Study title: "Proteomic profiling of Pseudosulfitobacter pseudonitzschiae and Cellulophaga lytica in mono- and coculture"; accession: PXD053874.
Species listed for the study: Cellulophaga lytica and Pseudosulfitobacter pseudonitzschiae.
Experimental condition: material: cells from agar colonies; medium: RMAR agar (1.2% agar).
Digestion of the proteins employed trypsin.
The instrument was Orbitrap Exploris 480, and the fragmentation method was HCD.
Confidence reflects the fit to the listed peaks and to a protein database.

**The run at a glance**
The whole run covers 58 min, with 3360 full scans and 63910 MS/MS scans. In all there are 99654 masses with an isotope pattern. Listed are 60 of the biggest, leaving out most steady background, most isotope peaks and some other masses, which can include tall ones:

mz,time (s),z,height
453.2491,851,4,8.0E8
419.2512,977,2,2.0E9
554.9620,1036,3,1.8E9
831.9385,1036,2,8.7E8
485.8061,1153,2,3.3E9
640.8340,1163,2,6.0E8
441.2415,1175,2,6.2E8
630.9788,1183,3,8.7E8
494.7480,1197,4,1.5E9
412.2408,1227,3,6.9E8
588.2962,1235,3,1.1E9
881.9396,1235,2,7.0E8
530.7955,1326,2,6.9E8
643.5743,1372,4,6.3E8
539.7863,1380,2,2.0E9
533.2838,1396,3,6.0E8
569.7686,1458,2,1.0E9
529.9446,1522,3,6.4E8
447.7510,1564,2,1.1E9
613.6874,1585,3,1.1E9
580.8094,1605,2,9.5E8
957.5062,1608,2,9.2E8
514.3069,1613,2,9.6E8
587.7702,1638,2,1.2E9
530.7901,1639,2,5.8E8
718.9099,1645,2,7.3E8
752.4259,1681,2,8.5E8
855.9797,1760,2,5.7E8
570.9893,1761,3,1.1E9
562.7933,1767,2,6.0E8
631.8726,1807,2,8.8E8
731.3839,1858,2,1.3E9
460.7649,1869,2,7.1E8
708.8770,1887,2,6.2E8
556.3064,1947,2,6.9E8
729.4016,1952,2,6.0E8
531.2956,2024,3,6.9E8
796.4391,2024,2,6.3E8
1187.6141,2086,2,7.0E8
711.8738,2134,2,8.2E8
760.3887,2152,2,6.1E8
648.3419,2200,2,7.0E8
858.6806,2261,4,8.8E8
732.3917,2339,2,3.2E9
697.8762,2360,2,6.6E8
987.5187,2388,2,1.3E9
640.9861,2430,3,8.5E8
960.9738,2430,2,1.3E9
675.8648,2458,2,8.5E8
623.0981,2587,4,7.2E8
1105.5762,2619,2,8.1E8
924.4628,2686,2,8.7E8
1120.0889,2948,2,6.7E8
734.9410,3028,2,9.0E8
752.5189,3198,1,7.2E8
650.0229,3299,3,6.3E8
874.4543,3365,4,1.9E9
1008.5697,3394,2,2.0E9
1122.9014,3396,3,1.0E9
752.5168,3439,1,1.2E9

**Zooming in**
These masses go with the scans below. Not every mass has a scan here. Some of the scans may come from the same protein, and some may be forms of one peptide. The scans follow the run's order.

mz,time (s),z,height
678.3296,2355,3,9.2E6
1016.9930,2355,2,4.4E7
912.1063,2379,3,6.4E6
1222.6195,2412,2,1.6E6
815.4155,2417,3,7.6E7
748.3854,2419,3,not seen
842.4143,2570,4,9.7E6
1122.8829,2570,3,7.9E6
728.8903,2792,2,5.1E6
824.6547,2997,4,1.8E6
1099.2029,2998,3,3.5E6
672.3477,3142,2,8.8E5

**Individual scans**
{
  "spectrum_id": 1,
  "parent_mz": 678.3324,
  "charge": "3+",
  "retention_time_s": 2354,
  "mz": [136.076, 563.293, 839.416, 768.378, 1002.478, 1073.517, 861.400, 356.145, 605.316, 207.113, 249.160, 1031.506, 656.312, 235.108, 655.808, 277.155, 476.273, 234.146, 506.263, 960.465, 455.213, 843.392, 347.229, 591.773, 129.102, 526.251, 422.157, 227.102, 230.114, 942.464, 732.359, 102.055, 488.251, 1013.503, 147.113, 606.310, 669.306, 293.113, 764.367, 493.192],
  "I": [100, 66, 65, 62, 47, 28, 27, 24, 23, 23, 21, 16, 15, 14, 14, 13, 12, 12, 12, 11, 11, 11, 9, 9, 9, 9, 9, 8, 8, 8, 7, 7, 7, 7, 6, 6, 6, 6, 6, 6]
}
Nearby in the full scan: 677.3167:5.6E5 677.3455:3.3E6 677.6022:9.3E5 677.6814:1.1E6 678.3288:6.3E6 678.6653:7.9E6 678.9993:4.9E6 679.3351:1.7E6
Interpretation: LYTQPEEVAYAYEELSK
Certainty: 0.99
Close rivals: none
Identified fragments:
E immonium 102.055
y1-H2O 129.102
Y immonium 136.076
y1 147.113
int AY-CO 207.113
int PE 227.102
int TQ 230.114
y2 234.146
int AY 235.108
a2 249.160
b2 277.155
int YE 293.113
y3 347.229
int PEE 356.145
int YEE 422.157
int PEEV 455.213
y4 476.273
b4-H2O 488.251
int AYEE 493.192
b4 506.263
int PEEVA 526.251
y5 605.316
b6 732.359
y13++ 764.367
y6 768.378
y7 839.416
b7-H2O 843.392
b7 861.400
b8-H2O 942.464
b8 960.465
y8 1002.478
b9-H2O 1013.503
b9 1031.506
y9 1073.517

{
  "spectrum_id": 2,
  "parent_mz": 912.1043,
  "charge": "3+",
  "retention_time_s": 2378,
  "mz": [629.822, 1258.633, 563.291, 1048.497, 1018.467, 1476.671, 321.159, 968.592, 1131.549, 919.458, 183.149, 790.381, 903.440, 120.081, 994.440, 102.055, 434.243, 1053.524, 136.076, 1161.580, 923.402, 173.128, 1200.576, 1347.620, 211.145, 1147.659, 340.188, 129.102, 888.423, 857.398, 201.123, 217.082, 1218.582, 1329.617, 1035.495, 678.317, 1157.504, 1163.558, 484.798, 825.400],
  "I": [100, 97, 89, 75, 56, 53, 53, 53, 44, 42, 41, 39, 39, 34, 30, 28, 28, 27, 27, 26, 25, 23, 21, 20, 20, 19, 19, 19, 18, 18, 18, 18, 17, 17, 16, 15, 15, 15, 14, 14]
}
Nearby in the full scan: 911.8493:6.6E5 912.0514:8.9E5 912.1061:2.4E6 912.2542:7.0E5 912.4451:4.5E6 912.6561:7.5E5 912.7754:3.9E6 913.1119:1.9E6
Interpretation: SLFSSHMIDLSEEPIEENIEIC[+71.0371]K
Certainty: 0.90
Close rivals: none
Identified fragments:
E immonium 102.055
F immonium 120.081
y1-H2O 129.102
a2 173.128
int PI-CO 183.149
b2 201.123
int PI 211.145
int SE 217.082
y2 321.159
int EPI 340.188
y3 434.243
y4 563.291
y10++ 629.822
b8 903.440
y7 919.458
b9 1018.467
y8 1048.497
b10 1131.549
y9 1161.580
b11-H2O 1200.576
b11 1218.582
y10 1258.633
b12-H2O 1329.617
b12 1347.620
b13 1476.671

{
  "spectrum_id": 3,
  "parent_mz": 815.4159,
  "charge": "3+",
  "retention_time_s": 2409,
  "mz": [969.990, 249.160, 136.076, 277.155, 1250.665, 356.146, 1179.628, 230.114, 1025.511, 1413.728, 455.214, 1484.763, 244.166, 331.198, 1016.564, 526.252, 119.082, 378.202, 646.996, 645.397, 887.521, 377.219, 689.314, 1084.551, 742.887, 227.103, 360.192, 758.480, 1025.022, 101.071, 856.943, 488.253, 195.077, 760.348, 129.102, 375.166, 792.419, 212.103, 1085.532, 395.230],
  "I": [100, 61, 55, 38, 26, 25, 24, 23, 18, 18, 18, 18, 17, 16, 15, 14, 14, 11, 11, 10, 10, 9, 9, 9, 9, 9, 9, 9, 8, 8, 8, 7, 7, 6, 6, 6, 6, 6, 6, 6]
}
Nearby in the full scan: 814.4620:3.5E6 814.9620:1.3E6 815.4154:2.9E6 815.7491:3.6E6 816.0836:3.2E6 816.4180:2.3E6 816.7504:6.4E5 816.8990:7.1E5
Compared with scan 1, the neutral mass is about 411.25 Da heavier. The peaks in common include scan 1's b2. Moved by the same mass: scan 1's y2 to 645.397 (y6 here), y3 to 758.480 (y7 here), y4 to 887.521 (y8 here), y5 to 1016.564 (y9 here), y6 to 1179.628 (y10 here).
Interpretation: LYTQPEEVAYAYEELSKVSPK
Certainty: 0.99
Close rivals: none
Identified fragments:
Q immonium 101.071
y1-H2O 129.102
Y immonium 136.076
int TQ-H2O 212.103
int PE 227.103
int TQ 230.114
y2 244.166
a2 249.160
b2 277.155
y3 331.198
int PEE 356.146
b3-H2O 360.192
b3 378.202
int PEEV 455.214
b4-H2O 488.253
int PEEVA 526.252
y6 645.397
int PEEVAY 689.314
y13++ 742.887
y7 758.480
y14++ 792.419
y15++ 856.943
y8 887.521
y17++ 969.990
y9 1016.564
y18-H2O++ 1025.022
y18-NH3++ 1025.511
y19++ 1084.551
y10 1179.628
y11 1250.665
y12 1413.728
y13 1484.763

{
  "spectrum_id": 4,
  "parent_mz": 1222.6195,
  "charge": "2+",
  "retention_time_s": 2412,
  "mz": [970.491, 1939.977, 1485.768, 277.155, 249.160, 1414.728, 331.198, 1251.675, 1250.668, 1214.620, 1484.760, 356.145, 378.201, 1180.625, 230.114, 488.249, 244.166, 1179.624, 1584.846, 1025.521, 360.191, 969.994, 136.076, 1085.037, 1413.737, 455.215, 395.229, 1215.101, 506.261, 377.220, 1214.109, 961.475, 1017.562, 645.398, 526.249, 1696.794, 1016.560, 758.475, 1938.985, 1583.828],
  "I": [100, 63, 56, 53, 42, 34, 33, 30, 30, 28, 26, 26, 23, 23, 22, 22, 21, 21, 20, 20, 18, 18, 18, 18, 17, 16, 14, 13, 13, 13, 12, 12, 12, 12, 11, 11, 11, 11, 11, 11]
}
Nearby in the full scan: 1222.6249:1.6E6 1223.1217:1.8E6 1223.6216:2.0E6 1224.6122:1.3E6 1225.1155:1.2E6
The same neutral mass as scan 3, at another charge and at about the same time. The peaks in common include that scan's y6, y7, y9, y10, y11, y12, y13 and y17++.
Interpretation: LYTQPEEVAYAYEELSKVSPK
Certainty: 0.99
Close rivals: none
Identified fragments:
Y immonium 136.076
int TQ 230.114
y2 244.166
a2 249.160
b2 277.155
y3 331.198
int PEE 356.145
b3-H2O 360.191
b3 378.201
int PEEV 455.215
b4-H2O 488.249
b4 506.261
int PEEVA 526.249
y6 645.398
y7 758.475
y17-NH3++ 961.475
y17++ 969.994
y9 1016.560
y9 isotope 1017.562
y18-NH3++ 1025.521
y10 1179.624
y10 isotope 1180.625
p-NH3++ 1214.109
p-NH3++ isotope 1214.620
y11 1250.668
y11 isotope 1251.675
y12 1413.737
y13 1484.760
y14 1583.828
y17 1938.985

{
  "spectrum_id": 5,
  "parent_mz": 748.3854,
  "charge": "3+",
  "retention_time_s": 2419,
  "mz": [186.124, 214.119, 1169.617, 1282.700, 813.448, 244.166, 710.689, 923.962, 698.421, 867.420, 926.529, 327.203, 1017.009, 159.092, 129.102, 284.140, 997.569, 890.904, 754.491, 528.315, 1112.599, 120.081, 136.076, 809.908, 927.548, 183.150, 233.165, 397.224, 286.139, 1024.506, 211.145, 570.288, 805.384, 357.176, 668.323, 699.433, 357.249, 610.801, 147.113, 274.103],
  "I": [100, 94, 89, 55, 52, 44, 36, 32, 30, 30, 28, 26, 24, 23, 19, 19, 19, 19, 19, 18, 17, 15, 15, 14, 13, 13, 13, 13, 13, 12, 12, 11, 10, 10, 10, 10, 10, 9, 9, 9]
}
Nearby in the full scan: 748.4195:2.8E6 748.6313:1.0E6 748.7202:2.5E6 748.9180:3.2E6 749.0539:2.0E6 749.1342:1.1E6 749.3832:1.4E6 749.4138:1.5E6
Interpretation: LPWIDGLLDASEKHYAETGK
Certainty: 0.90
Close rivals: none
Identified fragments:
y1-H2O 129.102
Y immonium 136.076
y1 147.113
W immonium 159.092
a2 183.150
y2-H2O 186.124
b2 211.145
int DAS 274.103
int IDG 286.139
b3 397.224
y11++ 610.801
y6 668.323
y19+++ 710.689
y7 805.384
y15++ 809.908
y16++ 867.420
y17++ 923.962
y18++ 1017.009

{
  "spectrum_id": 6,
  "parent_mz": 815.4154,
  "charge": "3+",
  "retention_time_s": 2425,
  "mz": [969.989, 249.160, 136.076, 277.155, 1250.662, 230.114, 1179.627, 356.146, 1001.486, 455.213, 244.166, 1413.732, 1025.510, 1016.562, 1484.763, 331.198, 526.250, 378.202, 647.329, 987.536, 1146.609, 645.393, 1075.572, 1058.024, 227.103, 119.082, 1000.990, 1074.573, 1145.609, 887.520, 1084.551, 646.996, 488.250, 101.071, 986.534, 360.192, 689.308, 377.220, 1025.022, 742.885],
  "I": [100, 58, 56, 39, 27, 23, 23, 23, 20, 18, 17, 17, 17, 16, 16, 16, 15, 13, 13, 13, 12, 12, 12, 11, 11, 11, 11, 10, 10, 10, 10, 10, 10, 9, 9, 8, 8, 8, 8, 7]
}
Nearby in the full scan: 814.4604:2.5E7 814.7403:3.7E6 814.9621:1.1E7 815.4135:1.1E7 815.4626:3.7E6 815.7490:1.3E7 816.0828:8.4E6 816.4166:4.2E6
Same neutral mass as scan 4, in a different charge state and at about the same time. Recurring here: scan 4's y3, y6, y9, y10, y11, y12, y13 and y17++.
Interpretation: LYTQPEEVAYAYEELSKVSPK
Certainty: 0.99
Close rivals: none
Identified fragments:
Q immonium 101.071
Y immonium 136.076
int PE 227.103
int TQ 230.114
y2 244.166
a2 249.160
b2 277.155
y3 331.198
int PEE 356.146
b3-H2O 360.192
b3 378.202
int PEEV 455.213
b4-H2O 488.250
int PEEVA 526.250
y6 645.393
y13++ 742.885
y8 887.520
y17++ 969.989
y9 1016.562
y18-H2O++ 1025.022
y18-NH3++ 1025.510
y19++ 1084.551
y10 1179.627
y11 1250.662
y12 1413.732
y13 1484.763

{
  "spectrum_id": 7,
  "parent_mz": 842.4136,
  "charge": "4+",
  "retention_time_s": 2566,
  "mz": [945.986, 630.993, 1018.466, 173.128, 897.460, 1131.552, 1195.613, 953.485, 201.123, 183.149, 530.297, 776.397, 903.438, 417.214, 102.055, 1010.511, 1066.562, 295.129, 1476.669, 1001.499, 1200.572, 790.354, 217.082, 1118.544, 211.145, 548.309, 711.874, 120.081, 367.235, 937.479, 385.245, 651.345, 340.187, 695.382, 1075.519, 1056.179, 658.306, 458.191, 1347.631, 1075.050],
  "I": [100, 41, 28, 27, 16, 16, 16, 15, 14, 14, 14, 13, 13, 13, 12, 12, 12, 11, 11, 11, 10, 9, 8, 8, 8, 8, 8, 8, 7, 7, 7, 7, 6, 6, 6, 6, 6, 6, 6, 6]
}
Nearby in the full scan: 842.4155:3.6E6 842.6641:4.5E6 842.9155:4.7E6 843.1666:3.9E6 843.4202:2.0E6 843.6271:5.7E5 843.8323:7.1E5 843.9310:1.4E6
Relative to scan 2, this peptide measures about 632.33 Da heavier. Shared peaks include scan 2's b2, b8, b9, b10, b12 and b13. Moved by the same mass, divided by the ion's charge: scan 2's y2 to 953.485 (y7 here), y3 to 1066.562 (y8 here), y4 to 1195.613 (y9 here), y10++ to 945.986 (y15++ here).
Interpretation: SLFSSHMIDLSEEPIEENIEIC[+71.0371]KEYLAR
Certainty: 0.90
Close rivals: none
Identified fragments:
E immonium 102.055
F immonium 120.081
a2 173.128
int PI-CO 183.149
b2 201.123
int PI 211.145
int SE 217.082
int EPI 340.187
b4-H2O 417.214
y15+++ 630.993
y5 651.345
y11++ 711.874
y12++ 776.397
b7 790.354
y14++ 897.460
b8 903.438
y15-NH3++ 937.479
y15++ 945.986
y7 953.485
y16-H2O++ 1001.499
y16++ 1010.511
b9 1018.466
y26+++ 1056.179
y8 1066.562
y18++ 1118.544
b10 1131.552
y9 1195.613
b11-H2O 1200.572
b12 1347.631
b13 1476.669

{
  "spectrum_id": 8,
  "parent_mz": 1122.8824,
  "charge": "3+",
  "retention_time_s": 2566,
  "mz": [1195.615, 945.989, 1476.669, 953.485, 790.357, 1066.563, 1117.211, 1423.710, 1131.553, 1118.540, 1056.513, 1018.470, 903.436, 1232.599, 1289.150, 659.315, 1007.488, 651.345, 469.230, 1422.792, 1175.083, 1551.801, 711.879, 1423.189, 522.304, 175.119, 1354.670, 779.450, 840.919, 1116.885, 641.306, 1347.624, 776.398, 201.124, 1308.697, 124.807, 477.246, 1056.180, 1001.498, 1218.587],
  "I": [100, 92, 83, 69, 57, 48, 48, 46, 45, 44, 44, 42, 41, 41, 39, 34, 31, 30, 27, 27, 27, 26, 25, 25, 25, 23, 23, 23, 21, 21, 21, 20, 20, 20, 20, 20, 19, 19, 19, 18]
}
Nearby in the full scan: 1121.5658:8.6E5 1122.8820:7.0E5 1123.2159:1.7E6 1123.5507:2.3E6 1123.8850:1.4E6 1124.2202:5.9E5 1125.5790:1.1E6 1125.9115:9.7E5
The same neutral mass as scan 7, at another charge and at about the same time. Recurring here: that scan's y7, y8, y9, y11++, y12++, y15++, y18++ and y26+++.
Interpretation: SLFSSHMIDLSEEPIEENIEIC[+71.0371]KEYLAR
Certainty: 0.90
Close rivals: none
Identified fragments:
y1 175.119
b2 201.124
int EEPI 469.230
y7++ 477.246
y4 522.304
b6-H2O 641.306
y5 651.345
b6 659.315
y11++ 711.879
y12++ 776.398
y6 779.450
b7 790.357
y13++ 840.919
b8 903.436
y15++ 945.989
y7 953.485
y16-H2O++ 1001.498
b9 1018.470
y26+++ 1056.180
y26+++ isotope 1056.513
y8 1066.563
p-H2O+++ 1116.885
p-NH3+++ 1117.211
y18++ 1118.540
b10 1131.553
y19++ 1175.083
y9 1195.615
b11 1218.587
y20++ 1232.599
y21++ 1289.150
y10 1308.697
b12 1347.624
y22++ 1354.670
b24++ 1423.189
b13 1476.669
y12 1551.801

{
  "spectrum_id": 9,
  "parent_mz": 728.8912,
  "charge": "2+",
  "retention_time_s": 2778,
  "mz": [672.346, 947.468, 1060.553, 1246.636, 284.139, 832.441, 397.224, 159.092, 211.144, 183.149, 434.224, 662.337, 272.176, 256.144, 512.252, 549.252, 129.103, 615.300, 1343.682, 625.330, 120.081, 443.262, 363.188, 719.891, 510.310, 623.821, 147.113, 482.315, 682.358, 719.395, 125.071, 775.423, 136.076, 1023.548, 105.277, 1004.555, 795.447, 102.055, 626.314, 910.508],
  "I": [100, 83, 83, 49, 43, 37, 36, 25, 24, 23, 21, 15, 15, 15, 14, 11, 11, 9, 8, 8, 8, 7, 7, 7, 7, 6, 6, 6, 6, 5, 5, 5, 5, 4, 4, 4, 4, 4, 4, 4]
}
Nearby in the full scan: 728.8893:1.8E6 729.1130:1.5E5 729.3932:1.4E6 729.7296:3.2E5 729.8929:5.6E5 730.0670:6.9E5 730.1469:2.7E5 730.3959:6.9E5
Compared with scan 5, the neutral mass is about 786.37 Da lighter. Shared peaks include that scan's b2, b3 and y1. Moved by the same mass, divided by the ion's charge: that scan's y18++ to 623.821 (y11++ here).
Interpretation: LPWIDGLLDASEK
Certainty: 0.99
Close rivals: none
Identified fragments:
E immonium 102.055
y1-H2O 129.103
y1 147.113
W immonium 159.092
a2 183.149
b2 211.144
int PW-CO 256.144
int PW 284.139
y3 363.188
b3 397.224
y4 434.224
a4 482.315
b4 510.310
int PWID 512.252
y5 549.252
y11-NH3++ 615.300
y11++ 623.821
b5 625.330
y6 662.337
y12++ 672.346
b6 682.358
p-H2O++ 719.891
y7 775.423
b7 795.447
y8 832.441
y9 947.468
b9 1023.548
y10 1060.553
y11 1246.636
y12 1343.682

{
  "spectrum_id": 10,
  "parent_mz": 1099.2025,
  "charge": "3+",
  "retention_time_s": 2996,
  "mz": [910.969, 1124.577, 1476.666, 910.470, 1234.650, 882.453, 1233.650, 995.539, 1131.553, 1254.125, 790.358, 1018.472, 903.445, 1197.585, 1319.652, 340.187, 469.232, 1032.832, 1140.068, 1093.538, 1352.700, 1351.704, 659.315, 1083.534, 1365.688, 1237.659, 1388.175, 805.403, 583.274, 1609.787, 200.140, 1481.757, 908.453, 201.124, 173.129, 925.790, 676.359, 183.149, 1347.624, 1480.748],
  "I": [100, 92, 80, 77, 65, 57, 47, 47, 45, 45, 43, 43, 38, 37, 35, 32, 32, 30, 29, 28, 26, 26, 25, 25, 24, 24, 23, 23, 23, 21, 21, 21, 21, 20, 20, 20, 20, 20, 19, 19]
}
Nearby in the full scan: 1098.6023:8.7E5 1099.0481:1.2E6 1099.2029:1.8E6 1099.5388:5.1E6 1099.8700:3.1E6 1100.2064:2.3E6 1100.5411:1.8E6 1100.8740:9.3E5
Relative to scan 7, the neutral mass is about 71.04 Da lighter. The peaks in common include that scan's b2, b7, b8, b9, b10, b12 and b13. Moved by the same mass, divided by the ion's charge: that scan's y7 to 882.453, y8 to 995.539, y9 to 1124.577, y11++ to 676.359, y15++ to 910.470.
Interpretation: SLFSSHMIDLSEEPIEENIEICKEYLAR
Certainty: 0.90
Close rivals: none
Identified fragments:
a2 173.129
b2 201.124
int EPI 340.187
int EEPI 469.232
int PIEEN 583.274
b6 659.315
y11++ 676.359
b7 790.358
y13++ 805.403
y7 882.453
b8 903.445
y15++ 910.470
y15++ isotope 910.969
y8 995.539
b9 1018.472
p-NH3+++ 1093.538
y9 1124.577
b10 1131.553
y10 1237.659
b12 1347.624
y11 1351.704
y11 isotope 1352.700
b13 1476.666
y12 1480.748
y12 isotope 1481.757
y13 1609.787

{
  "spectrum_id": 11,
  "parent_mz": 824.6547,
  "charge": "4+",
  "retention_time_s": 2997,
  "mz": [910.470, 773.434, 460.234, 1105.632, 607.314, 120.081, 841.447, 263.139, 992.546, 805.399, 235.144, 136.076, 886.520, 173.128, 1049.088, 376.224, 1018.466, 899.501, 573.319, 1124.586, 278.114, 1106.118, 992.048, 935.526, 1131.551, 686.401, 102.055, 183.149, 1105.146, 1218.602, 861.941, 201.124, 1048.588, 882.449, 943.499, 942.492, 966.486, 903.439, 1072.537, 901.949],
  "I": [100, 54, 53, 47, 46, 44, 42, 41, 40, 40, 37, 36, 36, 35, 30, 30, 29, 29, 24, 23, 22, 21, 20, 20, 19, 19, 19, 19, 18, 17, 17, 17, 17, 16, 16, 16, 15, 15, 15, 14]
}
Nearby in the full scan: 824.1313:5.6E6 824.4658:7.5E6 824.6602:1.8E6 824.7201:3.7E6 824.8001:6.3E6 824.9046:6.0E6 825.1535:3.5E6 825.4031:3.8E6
Same neutral mass as scan 10, at another charge and at about the same time. The peaks in common include scan 10's b2, b8, b9, b10, y7, y9, y13++ and y15++.
Interpretation: SLFSSHMIDLSEEPIEENIEICKEYLAR
Certainty: 0.90
Close rivals: none
Identified fragments:
E immonium 102.055
F immonium 120.081
Y immonium 136.076
a2 173.128
b2 201.124
y15+++ 607.314
y13++ 805.399
y14++ 861.941
y7 882.449
y15-NH3++ 901.949
b8 903.439
y15++ 910.470
y16-NH3++ 966.486
b9 1018.466
y9 1124.586
b10 1131.551

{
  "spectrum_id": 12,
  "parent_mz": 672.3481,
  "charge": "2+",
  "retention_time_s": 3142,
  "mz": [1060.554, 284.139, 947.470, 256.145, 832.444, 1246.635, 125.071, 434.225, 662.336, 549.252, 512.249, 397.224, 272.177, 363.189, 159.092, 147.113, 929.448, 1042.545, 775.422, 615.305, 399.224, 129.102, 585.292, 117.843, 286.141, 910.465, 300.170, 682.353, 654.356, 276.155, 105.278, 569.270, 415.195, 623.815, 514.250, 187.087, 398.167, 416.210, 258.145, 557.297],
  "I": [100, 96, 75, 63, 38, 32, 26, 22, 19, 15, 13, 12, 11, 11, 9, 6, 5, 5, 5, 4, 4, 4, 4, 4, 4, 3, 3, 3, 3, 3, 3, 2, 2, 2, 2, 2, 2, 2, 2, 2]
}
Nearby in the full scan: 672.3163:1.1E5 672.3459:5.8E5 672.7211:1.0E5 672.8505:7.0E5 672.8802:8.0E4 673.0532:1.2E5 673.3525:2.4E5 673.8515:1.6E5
Compared with scan 9, the neutral mass is about 113.09 Da lighter. Recurring here: that scan's y5, y6, y7, y8, y9, y10, y11 and y11++. Moved by the same mass: scan 9's b3 to 284.139 (b2 here), b4 to 397.224 (b3 here), b5 to 512.249 (b4 here), b6 to 569.270 (b5 here), b7 to 682.353 (b6 here).
Interpretation: PWIDGLLDASEK
Certainty: 0.99
Close rivals: none
Identified fragments:
y1-H2O 129.102
y1 147.113
W immonium 159.092
a2 256.145
y2-H2O 258.145
int WI-CO 272.177
y2 276.155
b2 284.139
int IDG 286.141
int WI 300.170
y3 363.189
b3 397.224
int IDGL 399.224
int WID 415.195
y4-H2O 416.210
y4 434.225
b4 512.249
y5 549.252
b5 569.270
y11-NH3++ 615.305
y11++ 623.815
y6 662.336
b6 682.353
y7 775.422
y8 832.444
b8 910.465
y9-H2O 929.448
y9 947.470
y10-H2O 1042.545
y10 1060.554
y11 1246.635

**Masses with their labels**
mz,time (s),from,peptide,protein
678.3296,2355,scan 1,LYTQPEEVAYAYEELSK,Fructose-bisphosphate aldolase (F0RB83)
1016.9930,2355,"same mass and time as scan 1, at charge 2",LYTQPEEVAYAYEELSK,Fructose-bisphosphate aldolase (F0RB83)
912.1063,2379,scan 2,SLFSSHMIDLSEEPIEENIEIC[+71.0371]K,Fructose-bisphosphate aldolase (F0RB83)
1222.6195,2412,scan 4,LYTQPEEVAYAYEELSKVSPK,Fructose-bisphosphate aldolase (F0RB83)
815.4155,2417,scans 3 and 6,LYTQPEEVAYAYEELSKVSPK,Fructose-bisphosphate aldolase (F0RB83)
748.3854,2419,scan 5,LPWIDGLLDASEKHYAETGK,Fructose-bisphosphate aldolase (F0RB83)
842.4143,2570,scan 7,SLFSSHMIDLSEEPIEENIEIC[+71.0371]KEYLAR,Fructose-bisphosphate aldolase (F0RB83)
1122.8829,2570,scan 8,SLFSSHMIDLSEEPIEENIEIC[+71.0371]KEYLAR,Fructose-bisphosphate aldolase (F0RB83)
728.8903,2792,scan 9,LPWIDGLLDASEK,Fructose-bisphosphate aldolase (F0RB83)
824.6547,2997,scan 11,SLFSSHMIDLSEEPIEENIEICKEYLAR,Fructose-bisphosphate aldolase (F0RB83)
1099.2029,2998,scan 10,SLFSSHMIDLSEEPIEENIEICKEYLAR,Fructose-bisphosphate aldolase (F0RB83)
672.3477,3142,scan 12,PWIDGLLDASEK,Fructose-bisphosphate aldolase (F0RB83)

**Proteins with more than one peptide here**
- Scans 1, 2, 3, 4, 5, 6, 7, 8, 9, 10, 11 and 12: 7 peptides of Fructose-bisphosphate aldolase (Celly_0650, F0RB83). These scans cover residues 113-160 and 192-212 of its 355 residues.